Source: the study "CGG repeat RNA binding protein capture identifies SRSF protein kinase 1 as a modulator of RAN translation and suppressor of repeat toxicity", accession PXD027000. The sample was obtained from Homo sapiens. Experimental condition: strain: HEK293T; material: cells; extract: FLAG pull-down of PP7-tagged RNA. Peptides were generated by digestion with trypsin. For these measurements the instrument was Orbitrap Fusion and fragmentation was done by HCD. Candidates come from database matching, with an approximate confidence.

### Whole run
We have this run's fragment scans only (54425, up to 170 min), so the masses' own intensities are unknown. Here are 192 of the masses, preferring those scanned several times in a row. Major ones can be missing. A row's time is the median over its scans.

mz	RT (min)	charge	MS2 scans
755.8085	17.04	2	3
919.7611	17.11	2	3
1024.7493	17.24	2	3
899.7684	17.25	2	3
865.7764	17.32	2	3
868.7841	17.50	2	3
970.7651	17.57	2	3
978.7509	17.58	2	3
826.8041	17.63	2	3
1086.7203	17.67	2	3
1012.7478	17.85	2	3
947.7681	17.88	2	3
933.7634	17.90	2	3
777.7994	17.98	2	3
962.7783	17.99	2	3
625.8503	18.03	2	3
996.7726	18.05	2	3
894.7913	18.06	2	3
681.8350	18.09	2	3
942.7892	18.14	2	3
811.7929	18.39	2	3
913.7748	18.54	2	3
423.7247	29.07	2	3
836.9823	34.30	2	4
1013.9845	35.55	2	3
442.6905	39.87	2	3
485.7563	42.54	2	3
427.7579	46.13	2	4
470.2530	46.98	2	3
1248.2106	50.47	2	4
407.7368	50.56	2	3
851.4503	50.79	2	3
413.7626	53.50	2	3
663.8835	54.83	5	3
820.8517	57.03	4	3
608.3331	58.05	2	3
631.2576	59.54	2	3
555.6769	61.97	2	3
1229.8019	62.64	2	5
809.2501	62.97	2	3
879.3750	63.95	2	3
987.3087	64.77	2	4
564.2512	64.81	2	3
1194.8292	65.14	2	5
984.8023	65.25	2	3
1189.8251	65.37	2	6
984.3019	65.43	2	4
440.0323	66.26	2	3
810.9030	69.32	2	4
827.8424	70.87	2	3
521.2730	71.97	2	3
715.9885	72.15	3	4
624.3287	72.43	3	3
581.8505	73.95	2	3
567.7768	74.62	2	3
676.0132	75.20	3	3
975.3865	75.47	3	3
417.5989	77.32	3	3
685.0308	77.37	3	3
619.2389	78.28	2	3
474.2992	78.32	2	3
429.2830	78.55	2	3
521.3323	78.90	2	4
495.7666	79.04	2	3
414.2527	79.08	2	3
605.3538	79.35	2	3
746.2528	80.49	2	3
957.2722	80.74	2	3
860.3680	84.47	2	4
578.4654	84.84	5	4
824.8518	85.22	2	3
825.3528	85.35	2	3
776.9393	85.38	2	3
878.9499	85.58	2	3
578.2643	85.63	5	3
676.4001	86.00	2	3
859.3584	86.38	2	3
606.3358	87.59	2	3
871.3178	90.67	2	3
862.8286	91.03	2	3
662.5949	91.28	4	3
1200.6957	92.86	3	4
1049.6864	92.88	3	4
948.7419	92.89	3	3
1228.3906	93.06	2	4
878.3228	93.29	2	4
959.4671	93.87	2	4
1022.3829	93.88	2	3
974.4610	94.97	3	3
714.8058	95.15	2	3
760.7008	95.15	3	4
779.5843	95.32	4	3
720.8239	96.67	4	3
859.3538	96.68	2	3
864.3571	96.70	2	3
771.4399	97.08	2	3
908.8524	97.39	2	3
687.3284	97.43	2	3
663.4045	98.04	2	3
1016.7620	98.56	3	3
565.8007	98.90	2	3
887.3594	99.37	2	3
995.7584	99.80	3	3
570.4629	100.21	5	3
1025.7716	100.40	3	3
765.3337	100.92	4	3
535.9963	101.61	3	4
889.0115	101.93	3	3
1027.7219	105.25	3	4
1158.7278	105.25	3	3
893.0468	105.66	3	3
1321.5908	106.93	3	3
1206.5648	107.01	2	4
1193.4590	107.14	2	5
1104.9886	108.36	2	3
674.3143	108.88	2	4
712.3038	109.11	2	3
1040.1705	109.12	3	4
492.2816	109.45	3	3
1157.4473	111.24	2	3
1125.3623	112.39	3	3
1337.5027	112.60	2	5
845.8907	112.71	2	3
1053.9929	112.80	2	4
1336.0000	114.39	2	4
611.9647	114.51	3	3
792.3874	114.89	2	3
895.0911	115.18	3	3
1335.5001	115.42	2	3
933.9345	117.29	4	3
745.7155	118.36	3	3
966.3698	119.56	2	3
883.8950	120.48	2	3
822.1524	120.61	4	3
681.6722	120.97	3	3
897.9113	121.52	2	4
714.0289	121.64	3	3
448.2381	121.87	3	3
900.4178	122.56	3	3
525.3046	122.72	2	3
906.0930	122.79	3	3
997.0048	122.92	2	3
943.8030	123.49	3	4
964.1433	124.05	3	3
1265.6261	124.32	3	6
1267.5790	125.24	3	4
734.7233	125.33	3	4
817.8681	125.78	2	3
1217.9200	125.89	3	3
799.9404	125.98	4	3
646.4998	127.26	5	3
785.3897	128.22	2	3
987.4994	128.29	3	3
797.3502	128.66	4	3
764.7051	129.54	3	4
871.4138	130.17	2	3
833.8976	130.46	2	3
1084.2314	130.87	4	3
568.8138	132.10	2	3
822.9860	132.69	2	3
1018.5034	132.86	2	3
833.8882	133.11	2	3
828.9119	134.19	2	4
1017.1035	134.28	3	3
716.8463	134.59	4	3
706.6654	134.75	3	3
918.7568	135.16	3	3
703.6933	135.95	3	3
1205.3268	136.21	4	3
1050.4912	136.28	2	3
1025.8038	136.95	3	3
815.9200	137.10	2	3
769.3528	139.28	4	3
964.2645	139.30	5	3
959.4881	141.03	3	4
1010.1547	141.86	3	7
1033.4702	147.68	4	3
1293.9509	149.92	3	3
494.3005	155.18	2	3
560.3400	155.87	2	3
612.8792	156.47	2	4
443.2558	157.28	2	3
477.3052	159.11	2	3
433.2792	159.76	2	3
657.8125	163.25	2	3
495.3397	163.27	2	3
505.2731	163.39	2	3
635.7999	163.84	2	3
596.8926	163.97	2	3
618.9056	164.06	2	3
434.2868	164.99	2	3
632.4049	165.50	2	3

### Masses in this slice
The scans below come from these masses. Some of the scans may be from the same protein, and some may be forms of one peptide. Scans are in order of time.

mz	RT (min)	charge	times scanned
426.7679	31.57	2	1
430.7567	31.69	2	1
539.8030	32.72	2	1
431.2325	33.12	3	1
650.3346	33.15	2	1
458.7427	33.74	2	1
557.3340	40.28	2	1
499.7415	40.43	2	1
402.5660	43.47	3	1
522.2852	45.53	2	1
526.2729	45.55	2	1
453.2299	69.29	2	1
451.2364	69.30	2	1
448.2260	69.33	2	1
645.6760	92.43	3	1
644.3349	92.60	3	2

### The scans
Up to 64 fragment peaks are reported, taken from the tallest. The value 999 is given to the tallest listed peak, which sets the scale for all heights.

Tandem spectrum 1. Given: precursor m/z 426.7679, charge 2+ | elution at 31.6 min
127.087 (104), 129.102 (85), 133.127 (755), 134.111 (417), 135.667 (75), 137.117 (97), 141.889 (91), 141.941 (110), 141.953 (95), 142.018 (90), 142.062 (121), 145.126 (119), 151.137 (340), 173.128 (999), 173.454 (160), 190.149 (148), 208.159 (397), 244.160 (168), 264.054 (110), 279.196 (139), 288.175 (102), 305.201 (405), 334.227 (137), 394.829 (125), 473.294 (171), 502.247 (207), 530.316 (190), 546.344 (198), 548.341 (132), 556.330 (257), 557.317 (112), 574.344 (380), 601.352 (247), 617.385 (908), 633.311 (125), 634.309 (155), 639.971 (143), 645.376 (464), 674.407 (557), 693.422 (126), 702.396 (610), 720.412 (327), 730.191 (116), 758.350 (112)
Fragment annotation: y1 = 151.14 | y2 = 208.16 | y3 = 279.20 | y6 = 548.34 | b3 = 305.20 | b5 = 473.29 | b6 = 574.34 | b7 = 645.38 | b8 = 702.40 | y1-H2O = 133.13 | y1-NH3 = 134.11 | y2-H2O = 190.15 | y6-H2O = 530.32 | y7-NH3 = 693.42 | b3-NH3 = 288.18 | b6-H2O = 556.33 | b6-NH3 = 557.32 | a6 = 546.34 | a7 = 617.39 | a8 = 674.41
Best candidate: AAR[Label:13C(6)]PATAGK[Label:2H(4)]
Assignment confidence: 0.99
Not ruled out: n/a
Protein: Protein RCC2 (RCC2, Q9P258)

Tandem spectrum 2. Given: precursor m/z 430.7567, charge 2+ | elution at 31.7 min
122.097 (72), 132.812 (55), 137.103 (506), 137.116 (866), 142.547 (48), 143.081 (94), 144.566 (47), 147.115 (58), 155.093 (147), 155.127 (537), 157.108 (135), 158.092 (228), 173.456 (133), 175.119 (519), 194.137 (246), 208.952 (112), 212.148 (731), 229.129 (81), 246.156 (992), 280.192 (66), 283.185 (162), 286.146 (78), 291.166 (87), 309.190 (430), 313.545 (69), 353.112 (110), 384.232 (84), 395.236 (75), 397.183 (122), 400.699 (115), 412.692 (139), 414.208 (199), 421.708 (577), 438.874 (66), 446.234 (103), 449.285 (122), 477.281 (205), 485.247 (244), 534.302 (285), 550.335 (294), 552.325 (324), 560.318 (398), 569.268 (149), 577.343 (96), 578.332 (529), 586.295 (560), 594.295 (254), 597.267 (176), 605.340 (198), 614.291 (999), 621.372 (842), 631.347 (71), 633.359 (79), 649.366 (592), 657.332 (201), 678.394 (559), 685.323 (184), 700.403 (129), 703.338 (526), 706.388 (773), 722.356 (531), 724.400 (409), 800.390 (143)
Fragment annotation: y1 = 155.13 | y2 = 212.15 | y3 = 283.19 | y4 = 384.23 | y6 = 552.33 | y8++ = 395.24 | b2 = 143.08 | b3 = 309.19 | b5 = 477.28 | b6 = 578.33 | b7 = 649.37 | b8 = 706.39 | y1-H2O = 137.12 | y2-H2O = 194.14 | b6-H2O = 560.32 | b7-H2O = 631.35 | a5 = 449.29 | a6 = 550.34 | a7 = 621.37 | a8 = 678.39
Best candidate: AAR[Label:13C(6)15N(4)]PATAGK[Label:13C(6)15N(2)]
Assignment confidence: 0.99
Not ruled out: n/a
Protein: Protein RCC2 (RCC2, Q9P258)

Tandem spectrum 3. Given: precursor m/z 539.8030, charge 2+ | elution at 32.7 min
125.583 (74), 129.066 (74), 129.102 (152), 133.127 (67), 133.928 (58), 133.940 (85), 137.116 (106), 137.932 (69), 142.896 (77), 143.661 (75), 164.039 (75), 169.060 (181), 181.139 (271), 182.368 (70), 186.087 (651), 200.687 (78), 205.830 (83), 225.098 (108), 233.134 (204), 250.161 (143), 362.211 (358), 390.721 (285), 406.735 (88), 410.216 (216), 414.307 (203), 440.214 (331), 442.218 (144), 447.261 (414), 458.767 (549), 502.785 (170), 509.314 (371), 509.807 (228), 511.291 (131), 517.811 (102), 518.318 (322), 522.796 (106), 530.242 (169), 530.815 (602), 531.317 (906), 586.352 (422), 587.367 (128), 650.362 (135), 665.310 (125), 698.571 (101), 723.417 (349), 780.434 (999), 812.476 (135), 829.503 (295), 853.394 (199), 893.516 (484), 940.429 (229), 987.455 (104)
Fragment annotation: y1 = 181.14 | y3 = 414.31 | y5 = 586.35 | y6 = 723.42 | y6++ = 362.21 | y7 = 780.43 | y7++ = 390.72 | y8 = 893.52 | y8++ = 447.26 | y9++ = 511.29 | b2 = 186.09 | y9-NH3++ = 502.79 | b2-NH3 = 169.06
Best candidate: GQLGHGDTK[Label:2H(4)]R[Label:13C(6)]
Assignment confidence: 0.99
Not ruled out: n/a
Protein: Protein RCC2 (RCC2, Q9P258)

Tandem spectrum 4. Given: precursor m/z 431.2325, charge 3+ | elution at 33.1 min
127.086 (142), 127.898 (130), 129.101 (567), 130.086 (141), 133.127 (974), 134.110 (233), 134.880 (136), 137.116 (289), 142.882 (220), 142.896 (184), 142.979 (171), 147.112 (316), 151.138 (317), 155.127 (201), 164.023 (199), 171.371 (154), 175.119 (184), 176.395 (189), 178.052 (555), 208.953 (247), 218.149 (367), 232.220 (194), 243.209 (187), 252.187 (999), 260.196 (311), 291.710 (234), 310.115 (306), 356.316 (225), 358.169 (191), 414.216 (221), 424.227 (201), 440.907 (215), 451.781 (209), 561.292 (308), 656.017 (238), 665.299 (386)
Fragment annotation: y1 = 151.14 | y2 = 252.19 | y4 = 424.23 | b5 = 561.29 | y1-H2O = 133.13 | y1-NH3 = 134.11
Best candidate: NEK[Label:2H(4)]GQLGHGDTK[Label:2H(4)]
Assignment confidence: 0.55
Not ruled out: n/a
Protein: Protein RCC2 (RCC2, Q9P258), if the peptide is right

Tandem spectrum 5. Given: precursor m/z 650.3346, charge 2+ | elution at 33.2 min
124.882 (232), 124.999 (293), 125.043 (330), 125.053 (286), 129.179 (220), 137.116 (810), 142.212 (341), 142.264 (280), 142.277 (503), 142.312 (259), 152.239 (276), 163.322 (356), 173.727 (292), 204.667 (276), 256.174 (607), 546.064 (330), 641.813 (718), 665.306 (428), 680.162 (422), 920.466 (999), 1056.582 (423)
Fragment annotation: y2 = 256.17 | y9 = 920.47 | y10 = 1056.58 | y1-H2O = 137.12 | parent-NH3++ = 641.81
Best candidate: NEK[Label:13C(6)15N(2)]GQLGHGDTK[Label:13C(6)15N(2)]
Assignment confidence: 0.80
Not ruled out: n/a
Protein: Protein RCC2 (RCC2, Q9P258), if the peptide is right

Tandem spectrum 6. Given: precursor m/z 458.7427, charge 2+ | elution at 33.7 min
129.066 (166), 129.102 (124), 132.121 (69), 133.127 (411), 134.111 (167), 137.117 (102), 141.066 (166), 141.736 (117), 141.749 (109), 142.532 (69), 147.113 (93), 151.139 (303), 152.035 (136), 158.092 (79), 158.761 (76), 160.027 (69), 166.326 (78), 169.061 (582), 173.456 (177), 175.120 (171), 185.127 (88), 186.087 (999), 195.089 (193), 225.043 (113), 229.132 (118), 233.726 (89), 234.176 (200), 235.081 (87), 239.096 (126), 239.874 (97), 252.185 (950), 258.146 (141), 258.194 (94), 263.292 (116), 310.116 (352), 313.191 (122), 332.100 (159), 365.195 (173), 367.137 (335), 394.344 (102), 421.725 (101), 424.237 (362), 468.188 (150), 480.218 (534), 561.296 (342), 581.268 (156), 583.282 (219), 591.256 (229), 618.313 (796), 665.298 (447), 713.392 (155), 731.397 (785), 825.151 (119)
Against scan 3, this peptide measures about 162.12 Da lighter. Recurring here: that scan's b2. Shifted by that mass: that scan's y3 to 252.19 (y2 here), y5 to 424.24 (y4 here), y6 to 561.30 (y5 here), y7 to 618.31 (y6 here), y8 to 731.40 (y7 here).
Fragment annotation: y1 = 151.14 | y2 = 252.19 | y4 = 424.24 | y5 = 561.30 | y6 = 618.31 | y7 = 731.40 | b2 = 186.09 | b7 = 665.30 | y1-H2O = 133.13 | y1-NH3 = 134.11 | y2-H2O = 234.18 | y7-H2O = 713.39 | y8-NH3++ = 421.73 | b2-NH3 = 169.06 | a2 = 158.09 | GH internal = 195.09 | HGD internal = 310.12 | LGHG internal = 365.20 | GHGD internal = 367.14
Best candidate: GQLGHGDTK[Label:2H(4)]
Assignment confidence: 0.99
Not ruled out: n/a
Protein: Protein RCC2 (RCC2, Q9P258)

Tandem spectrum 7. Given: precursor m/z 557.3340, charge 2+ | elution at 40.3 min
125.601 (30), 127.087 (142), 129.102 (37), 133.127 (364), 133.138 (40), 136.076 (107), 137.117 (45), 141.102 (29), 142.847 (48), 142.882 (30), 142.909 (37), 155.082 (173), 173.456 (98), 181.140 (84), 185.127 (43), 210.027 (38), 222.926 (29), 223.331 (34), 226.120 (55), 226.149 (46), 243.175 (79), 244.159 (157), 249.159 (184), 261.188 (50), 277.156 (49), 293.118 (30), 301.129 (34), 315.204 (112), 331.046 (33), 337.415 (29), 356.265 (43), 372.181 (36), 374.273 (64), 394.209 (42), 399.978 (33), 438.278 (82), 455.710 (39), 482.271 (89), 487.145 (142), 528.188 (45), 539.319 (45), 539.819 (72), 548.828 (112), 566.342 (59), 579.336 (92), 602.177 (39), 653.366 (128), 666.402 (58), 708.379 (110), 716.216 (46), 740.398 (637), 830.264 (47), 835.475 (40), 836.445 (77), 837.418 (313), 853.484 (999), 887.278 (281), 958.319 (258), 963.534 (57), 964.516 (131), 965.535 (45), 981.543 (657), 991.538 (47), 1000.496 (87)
Fragment annotation: y1 = 181.14 | y4 = 438.28 | y5 = 566.34 | y6 = 653.37 | y7 = 740.40 | y8 = 853.48 | y9 = 981.54 | b2 = 261.19 | b3 = 374.27 | y8-H2O = 835.48 | y8-NH3 = 836.45 | y9-H2O = 963.53 | y9-NH3 = 964.52 | y9-H2O++ = 482.27 | b2-H2O = 243.18 | b2-NH3 = 244.16 | b3-H2O = 356.27 | parent-NH3++ = 548.83
Best candidate: K[Label:2H(4)]QLSSQGTVR[Label:13C(6)]
Assignment confidence: 0.99
Not ruled out: n/a
Protein: E3 ubiquitin-protein ligase makorin-2 (MKRN2, Q9H000)

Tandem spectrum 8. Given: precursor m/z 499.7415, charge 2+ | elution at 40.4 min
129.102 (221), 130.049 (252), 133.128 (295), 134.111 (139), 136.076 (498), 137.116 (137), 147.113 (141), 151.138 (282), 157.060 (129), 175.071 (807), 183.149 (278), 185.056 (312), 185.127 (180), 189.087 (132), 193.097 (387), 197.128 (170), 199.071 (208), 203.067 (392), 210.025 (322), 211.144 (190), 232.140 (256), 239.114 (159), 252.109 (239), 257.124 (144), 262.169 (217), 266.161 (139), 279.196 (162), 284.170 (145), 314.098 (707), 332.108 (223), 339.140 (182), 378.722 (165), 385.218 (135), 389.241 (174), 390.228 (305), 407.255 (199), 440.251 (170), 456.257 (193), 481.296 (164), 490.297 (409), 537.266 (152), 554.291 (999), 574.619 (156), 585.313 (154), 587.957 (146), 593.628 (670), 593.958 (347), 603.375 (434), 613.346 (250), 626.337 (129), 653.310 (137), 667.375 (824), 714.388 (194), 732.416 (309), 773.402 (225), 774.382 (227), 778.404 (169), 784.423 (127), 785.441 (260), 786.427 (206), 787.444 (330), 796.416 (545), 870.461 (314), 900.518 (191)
Fragment annotation: y1 = 151.14 | y2 = 279.20 | y3 = 407.26 | y4 = 554.29 | y5 = 667.38 | y6 = 796.42 | b2 = 203.07 | b3 = 332.11 | y1-H2O = 133.13 | y1-NH3 = 134.11 | y2-NH3 = 262.17 | y3-H2O = 389.24 | y3-NH3 = 390.23 | y4-NH3 = 537.27 | y5-CH4SO = 603.38 | y6-CH4SO = 732.42 | y6-H2O = 778.40 | b2-H2O = 185.06 | b3-H2O = 314.10 | a2 = 175.07
Best candidate: DSEIM[Oxidation]QQK[Label:2H(4)]
Assignment confidence: 0.99
Not ruled out: n/a
Protein: Small EDRK-rich factor 2 (SERF2, P84101)

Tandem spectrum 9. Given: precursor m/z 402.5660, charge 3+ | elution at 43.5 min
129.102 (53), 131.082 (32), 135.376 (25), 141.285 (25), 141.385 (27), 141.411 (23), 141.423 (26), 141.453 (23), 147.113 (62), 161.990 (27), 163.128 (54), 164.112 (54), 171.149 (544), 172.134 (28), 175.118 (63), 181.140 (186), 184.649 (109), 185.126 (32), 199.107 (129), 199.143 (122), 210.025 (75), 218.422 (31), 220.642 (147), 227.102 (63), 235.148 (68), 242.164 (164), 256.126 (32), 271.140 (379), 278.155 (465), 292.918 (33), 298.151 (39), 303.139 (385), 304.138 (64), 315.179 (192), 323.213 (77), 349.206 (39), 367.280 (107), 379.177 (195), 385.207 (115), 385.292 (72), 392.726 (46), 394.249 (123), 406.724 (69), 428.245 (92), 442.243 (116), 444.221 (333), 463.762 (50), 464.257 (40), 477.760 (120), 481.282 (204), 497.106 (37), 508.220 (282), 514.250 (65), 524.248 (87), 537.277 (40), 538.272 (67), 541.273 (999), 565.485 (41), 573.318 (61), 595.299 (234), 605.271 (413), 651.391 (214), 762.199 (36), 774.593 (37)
Fragment annotation: y1 = 181.14 | y3 = 323.21 | y4 = 394.25 | y5 = 481.28 | y7 = 651.39 | b2++ = 163.13 | b3++ = 220.64 | b4++ = 278.16 | b7++ = 406.72 | b8++ = 442.24 | b9++ = 477.76 | y1-NH3 = 164.11 | y2-NH3 = 235.15 | y5-NH3 = 464.26 | b4-NH3 = 538.27 | b5-NH3 = 595.30 | b5-NH3++ = 298.15
Best candidate: R[Label:13C(6)]R[Label:13C(6)]DDGLSAAAR[Label:13C(6)]
Assignment confidence: 0.99
Not ruled out: n/a
Protein: Small EDRK-rich factor 2 (SERF2, P84101)

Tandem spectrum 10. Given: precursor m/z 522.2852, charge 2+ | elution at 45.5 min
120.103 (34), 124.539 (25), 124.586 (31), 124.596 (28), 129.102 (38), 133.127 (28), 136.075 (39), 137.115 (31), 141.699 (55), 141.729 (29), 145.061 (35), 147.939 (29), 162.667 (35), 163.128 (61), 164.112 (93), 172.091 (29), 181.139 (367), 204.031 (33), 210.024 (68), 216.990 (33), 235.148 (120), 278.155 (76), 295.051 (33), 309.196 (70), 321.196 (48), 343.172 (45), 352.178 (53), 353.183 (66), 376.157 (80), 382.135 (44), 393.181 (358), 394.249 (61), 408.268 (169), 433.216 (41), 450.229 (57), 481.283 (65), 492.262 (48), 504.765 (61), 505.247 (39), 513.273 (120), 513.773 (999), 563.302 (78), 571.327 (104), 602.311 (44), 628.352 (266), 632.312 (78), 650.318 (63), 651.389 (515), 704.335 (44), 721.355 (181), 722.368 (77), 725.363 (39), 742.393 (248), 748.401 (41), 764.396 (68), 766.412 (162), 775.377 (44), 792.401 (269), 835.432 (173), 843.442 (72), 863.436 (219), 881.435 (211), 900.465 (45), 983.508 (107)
Against scan 9, the neutral mass is about 162.12 Da lighter. Recurring here: that scan's y1, y4, y5 and y7.
Fragment annotation: y1 = 181.14 | y4 = 394.25 | y5 = 481.28 | y7 = 651.39 | y8 = 766.41 | y9 = 881.44 | b2 = 278.16 | b3 = 393.18 | b6 = 650.32 | b7 = 721.36 | b8 = 792.40 | b9 = 863.44 | y1-H2O = 163.13 | y1-NH3 = 164.11 | y2-NH3 = 235.15 | y8-H2O = 748.40 | b3-NH3 = 376.16 | b6-H2O = 632.31 | b7-NH3 = 704.34 | b7-H2O++ = 352.18 | b8-NH3 = 775.38 | a8 = 764.40 | a9 = 835.43 | parent-H2O++ = 513.27 | parent-NH3++ = 513.77
Best candidate: R[Label:13C(6)]DDGLSAAAR[Label:13C(6)]
Assignment confidence: 0.99
Not ruled out: n/a
Protein: Small EDRK-rich factor 2 (SERF2, P84101)

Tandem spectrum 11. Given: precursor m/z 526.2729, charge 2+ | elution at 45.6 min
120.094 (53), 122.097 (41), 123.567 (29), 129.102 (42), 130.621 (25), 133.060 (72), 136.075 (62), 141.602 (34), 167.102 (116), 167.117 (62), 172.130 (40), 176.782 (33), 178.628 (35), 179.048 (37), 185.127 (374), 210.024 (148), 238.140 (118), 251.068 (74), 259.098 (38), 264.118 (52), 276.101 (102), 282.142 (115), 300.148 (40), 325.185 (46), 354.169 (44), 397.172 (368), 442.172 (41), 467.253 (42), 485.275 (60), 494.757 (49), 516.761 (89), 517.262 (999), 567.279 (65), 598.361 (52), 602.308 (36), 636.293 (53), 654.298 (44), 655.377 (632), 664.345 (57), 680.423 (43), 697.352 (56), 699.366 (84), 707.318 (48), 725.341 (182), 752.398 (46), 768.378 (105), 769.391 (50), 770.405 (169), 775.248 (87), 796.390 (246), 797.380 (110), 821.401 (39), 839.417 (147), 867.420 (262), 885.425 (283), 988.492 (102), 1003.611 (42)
Fragment annotation: y1 = 185.13 | y5 = 485.28 | y6 = 598.36 | y7 = 655.38 | y8 = 770.41 | y9 = 885.43 | b2 = 282.14 | b3 = 397.17 | b5 = 567.28 | b6 = 654.30 | b7 = 725.34 | b8 = 796.39 | b9 = 867.42 | y1-H2O = 167.12 | y5-H2O = 467.25 | y8-H2O = 752.40 | b6-H2O = 636.29 | b7-H2O++ = 354.17 | a7 = 697.35 | parent-H2O++ = 517.26
Best candidate: R[Label:13C(6)15N(4)]DDGLSAAAR[Label:13C(6)15N(4)]
Assignment confidence: 0.99
Not ruled out: n/a
Protein: Small EDRK-rich factor 2 (SERF2, P84101)

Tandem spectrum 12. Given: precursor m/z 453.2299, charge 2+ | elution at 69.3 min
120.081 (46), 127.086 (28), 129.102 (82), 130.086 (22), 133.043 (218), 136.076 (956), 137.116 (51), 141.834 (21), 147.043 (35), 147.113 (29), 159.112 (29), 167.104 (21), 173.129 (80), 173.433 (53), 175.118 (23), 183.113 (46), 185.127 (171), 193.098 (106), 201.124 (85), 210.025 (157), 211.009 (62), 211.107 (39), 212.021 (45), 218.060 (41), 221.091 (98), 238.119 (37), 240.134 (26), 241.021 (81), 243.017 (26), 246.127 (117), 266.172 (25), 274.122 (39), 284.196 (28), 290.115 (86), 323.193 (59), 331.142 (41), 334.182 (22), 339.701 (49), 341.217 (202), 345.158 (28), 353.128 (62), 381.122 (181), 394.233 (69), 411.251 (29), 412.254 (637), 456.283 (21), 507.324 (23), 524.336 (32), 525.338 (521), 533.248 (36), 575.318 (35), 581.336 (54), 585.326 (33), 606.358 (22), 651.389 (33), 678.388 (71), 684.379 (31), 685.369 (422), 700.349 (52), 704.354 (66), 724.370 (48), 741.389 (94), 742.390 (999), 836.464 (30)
Fragment annotation: y1 = 185.13 | y2 = 284.20 | y3 = 341.22 | y4 = 412.25 | y5 = 525.34 | y6 = 685.37 | y7 = 742.39 | b2 = 221.09 | b3 = 381.12 | a2 = 193.10 | a3 = 353.13 | GC[Carbamidomethyl] internal = 218.06 | C[Carbamidomethyl]L-CO internal = 246.13 | C[Carbamidomethyl]L internal = 274.12 | GC[Carbamidomethyl]L internal = 331.14 | C[Carbamidomethyl]LA internal = 345.16 | imm(C(cam)) = 133.04 | imm(Y) = 136.08
Best candidate: YGC[Carbamidomethyl]LAGVR[Label:13C(6)15N(4)]
Assignment confidence: 0.99
Not ruled out: n/a
Protein: Protein RCC2 (RCC2, Q9P258)

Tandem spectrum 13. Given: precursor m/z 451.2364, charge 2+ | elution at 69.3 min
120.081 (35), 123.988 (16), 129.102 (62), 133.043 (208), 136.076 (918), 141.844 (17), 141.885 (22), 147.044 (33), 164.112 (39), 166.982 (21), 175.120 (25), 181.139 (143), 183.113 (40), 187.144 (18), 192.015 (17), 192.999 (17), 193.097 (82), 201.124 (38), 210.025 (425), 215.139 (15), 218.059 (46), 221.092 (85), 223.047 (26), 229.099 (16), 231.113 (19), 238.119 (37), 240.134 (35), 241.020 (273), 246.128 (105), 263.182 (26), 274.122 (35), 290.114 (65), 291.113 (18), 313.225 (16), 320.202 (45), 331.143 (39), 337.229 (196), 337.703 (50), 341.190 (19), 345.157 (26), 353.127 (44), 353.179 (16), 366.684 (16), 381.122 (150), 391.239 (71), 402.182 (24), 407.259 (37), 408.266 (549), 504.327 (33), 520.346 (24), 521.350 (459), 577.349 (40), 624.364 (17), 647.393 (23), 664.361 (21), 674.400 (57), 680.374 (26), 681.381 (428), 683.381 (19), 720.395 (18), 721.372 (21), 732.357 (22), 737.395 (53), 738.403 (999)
Relative to scan 12, this peptide measures about 3.99 Da lighter. The peaks in common include scan 12's b2 and b3. Shifted by that mass: scan 12's y1 to 181.14, y3 to 337.23, y4 to 408.27, y5 to 521.35, y6 to 681.38.
Fragment annotation: y1 = 181.14 | y3 = 337.23 | y4 = 408.27 | y5 = 521.35 | y6 = 681.38 | y6++ = 341.19 | y7 = 738.40 | b2 = 221.09 | b3 = 381.12 | y1-NH3 = 164.11 | y2-NH3 = 263.18 | y3-NH3 = 320.20 | y4-NH3 = 391.24 | y5-NH3 = 504.33 | y6-NH3 = 664.36 | y7-NH3 = 721.37 | a2 = 193.10 | a3 = 353.13 | GC[Carbamidomethyl] internal = 218.06 | C[Carbamidomethyl]L-CO internal = 246.13 | C[Carbamidomethyl]L internal = 274.12 | GC[Carbamidomethyl]L internal = 331.14 | C[Carbamidomethyl]LA internal = 345.16 | GC[Carbamidomethyl]LA internal = 402.18 | imm(C(cam)) = 133.04 | imm(Y) = 136.08
Best candidate: YGC[Carbamidomethyl]LAGVR[Label:13C(6)]
Assignment confidence: 0.99
Not ruled out: n/a
Protein: Protein RCC2 (RCC2, Q9P258)

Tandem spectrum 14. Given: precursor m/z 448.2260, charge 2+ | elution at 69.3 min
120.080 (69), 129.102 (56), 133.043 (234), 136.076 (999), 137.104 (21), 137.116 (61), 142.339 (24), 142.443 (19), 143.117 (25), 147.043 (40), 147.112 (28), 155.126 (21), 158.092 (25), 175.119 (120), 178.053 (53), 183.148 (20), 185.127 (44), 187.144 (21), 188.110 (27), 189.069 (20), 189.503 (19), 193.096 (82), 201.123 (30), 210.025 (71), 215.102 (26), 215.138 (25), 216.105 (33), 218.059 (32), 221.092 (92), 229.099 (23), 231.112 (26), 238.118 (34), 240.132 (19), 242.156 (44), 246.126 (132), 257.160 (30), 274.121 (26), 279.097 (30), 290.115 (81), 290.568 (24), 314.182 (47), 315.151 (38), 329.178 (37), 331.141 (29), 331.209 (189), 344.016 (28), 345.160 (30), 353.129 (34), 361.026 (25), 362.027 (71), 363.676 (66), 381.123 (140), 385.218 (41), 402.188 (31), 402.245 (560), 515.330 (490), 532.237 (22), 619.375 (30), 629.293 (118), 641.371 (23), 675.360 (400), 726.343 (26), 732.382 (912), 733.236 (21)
Relative to scan 13, the neutral mass is about 6.02 Da lighter. Recurring here: scan 13's b2 and b3. Moved by the same mass: scan 13's y1 to 175.12, y3 to 331.21, y4 to 402.25, y5 to 515.33, y6 to 675.36.
Fragment annotation: y1 = 175.12 | y3 = 331.21 | y4 = 402.25 | y5 = 515.33 | y6 = 675.36 | y7 = 732.38 | b2 = 221.09 | b3 = 381.12 | y1-NH3 = 158.09 | y2-NH3 = 257.16 | y3-NH3 = 314.18 | y4-NH3 = 385.22 | a2 = 193.10 | a3 = 353.13 | LA internal = 185.13 | GC[Carbamidomethyl] internal = 218.06 | C[Carbamidomethyl]L-CO internal = 246.13 | C[Carbamidomethyl]L internal = 274.12 | GC[Carbamidomethyl]L internal = 331.14 | C[Carbamidomethyl]LA internal = 345.16 | imm(C(cam)) = 133.04 | imm(Y) = 136.08
Best candidate: YGC[Carbamidomethyl]LAGVR
Assignment confidence: 0.99
Not ruled out: n/a
Protein: Protein RCC2 (RCC2, Q9P258)

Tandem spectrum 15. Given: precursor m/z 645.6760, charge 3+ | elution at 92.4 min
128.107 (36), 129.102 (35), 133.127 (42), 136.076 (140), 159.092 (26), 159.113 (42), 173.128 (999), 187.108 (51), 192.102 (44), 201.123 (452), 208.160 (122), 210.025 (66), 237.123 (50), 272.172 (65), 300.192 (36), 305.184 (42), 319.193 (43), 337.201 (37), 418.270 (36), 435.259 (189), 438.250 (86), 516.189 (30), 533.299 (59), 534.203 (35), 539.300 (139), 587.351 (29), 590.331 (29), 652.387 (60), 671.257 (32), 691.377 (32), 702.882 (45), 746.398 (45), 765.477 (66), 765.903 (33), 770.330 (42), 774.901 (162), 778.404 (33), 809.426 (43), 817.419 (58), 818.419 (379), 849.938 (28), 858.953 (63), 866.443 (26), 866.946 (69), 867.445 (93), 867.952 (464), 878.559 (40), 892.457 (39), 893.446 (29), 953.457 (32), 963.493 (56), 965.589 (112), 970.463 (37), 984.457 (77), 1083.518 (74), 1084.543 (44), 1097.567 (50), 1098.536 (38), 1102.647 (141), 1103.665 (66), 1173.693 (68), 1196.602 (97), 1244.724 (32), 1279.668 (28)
Fragment annotation: y2 = 208.16 | y3 = 337.20 | y4 = 438.25 | y5 = 539.30 | y6 = 652.39 | y7 = 765.48 | y8 = 878.56 | y9 = 965.59 | y10 = 1102.65 | y11 = 1173.69 | y11++ = 587.35 | y12 = 1244.72 | y13++ = 702.88 | y14++ = 746.40 | y15++ = 774.90 | y16++ = 818.42 | y17++ = 867.95 | b2 = 201.12 | b3 = 300.19 | b10 = 970.46 | y1-H2O = 133.13 | y3-H2O = 319.19 | y15-H2O++ = 765.90 | y16-H2O++ = 809.43 | y17-H2O++ = 858.95 | a2 = 173.13 | VS-CO internal = 159.11 | VS internal = 187.11
Best candidate: TVVSGSC[Carbamidomethyl]AAHSLLITTEGK[Label:2H(4)]
Assignment confidence: 0.99
Not ruled out: n/a
Protein: Protein RCC2 (RCC2, Q9P258)

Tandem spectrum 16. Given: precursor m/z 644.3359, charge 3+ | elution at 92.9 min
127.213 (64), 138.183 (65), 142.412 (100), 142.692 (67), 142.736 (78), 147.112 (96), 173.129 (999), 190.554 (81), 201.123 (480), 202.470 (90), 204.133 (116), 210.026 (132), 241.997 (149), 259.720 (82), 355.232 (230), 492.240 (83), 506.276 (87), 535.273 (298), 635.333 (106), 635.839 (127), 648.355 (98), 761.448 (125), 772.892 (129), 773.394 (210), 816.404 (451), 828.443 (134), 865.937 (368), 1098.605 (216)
Against scan 15, the neutral mass is about 4.02 Da lighter. Recurring here: scan 15's b2. Moved by the same mass: scan 15's y2 to 204.13, y5 to 535.27, y6 to 648.36, y7 to 761.45, y10 to 1098.61.
Fragment annotation: y1 = 147.11 | y2 = 204.13 | y5 = 535.27 | y6 = 648.36 | y7 = 761.45 | y10 = 1098.61 | y15++ = 772.89 | y16++ = 816.40 | y17++ = 865.94 | b2 = 201.12 | a2 = 173.13 | y15++ M+1 = 773.39
Best candidate: TVVSGSC[Carbamidomethyl]AAHSLLITTEGK
Assignment confidence: 0.99
Not ruled out: n/a
Protein: Protein RCC2 (RCC2, Q9P258)

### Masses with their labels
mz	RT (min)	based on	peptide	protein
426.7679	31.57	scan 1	AAR[Label:13C(6)]PATAGK[Label:2H(4)]	RCC2
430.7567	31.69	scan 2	AAR[Label:13C(6)15N(4)]PATAGK[Label:13C(6)15N(2)]	RCC2
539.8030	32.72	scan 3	GQLGHGDTK[Label:2H(4)]R[Label:13C(6)]	RCC2
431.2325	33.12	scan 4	NEK[Label:2H(4)]GQLGHGDTK[Label:2H(4)] (uncertain)	RCC2, if the peptide is right
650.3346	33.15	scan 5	NEK[Label:13C(6)15N(2)]GQLGHGDTK[Label:13C(6)15N(2)] (uncertain)	RCC2, if the peptide is right
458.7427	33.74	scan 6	GQLGHGDTK[Label:2H(4)]	RCC2
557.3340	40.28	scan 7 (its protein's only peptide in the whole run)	K[Label:2H(4)]QLSSQGTVR[Label:13C(6)]	MKRN2 (rests on one peptide)
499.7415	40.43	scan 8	DSEIM[Oxidation]QQK[Label:2H(4)]	SERF2
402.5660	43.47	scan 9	R[Label:13C(6)]R[Label:13C(6)]DDGLSAAAR[Label:13C(6)]	SERF2
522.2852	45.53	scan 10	R[Label:13C(6)]DDGLSAAAR[Label:13C(6)]	SERF2
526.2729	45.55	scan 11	R[Label:13C(6)15N(4)]DDGLSAAAR[Label:13C(6)15N(4)]	SERF2
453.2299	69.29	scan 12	YGC[Carbamidomethyl]LAGVR[Label:13C(6)15N(4)]	RCC2
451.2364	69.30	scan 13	YGC[Carbamidomethyl]LAGVR[Label:13C(6)]	RCC2
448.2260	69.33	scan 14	YGC[Carbamidomethyl]LAGVR	RCC2
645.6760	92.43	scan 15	TVVSGSC[Carbamidomethyl]AAHSLLITTEGK[Label:2H(4)]	RCC2
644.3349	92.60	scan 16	TVVSGSC[Carbamidomethyl]AAHSLLITTEGK	RCC2

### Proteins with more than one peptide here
- Scans 1, 2, 3, 6, 12, 13, 14, 15 and 16: 5 peptides of Protein RCC2 (RCC2, Q9P258). These scans cover residues 69-77, 142-149, 152-170 and 180-189 of its 522 residues. Scans 4 and 5 may belong here too.
- Scans 8, 9, 10 and 11: 3 peptides of Small EDRK-rich factor 2 (SERF2, P84101). These scans cover residues 26-36 and 40-47 of its 59 residues.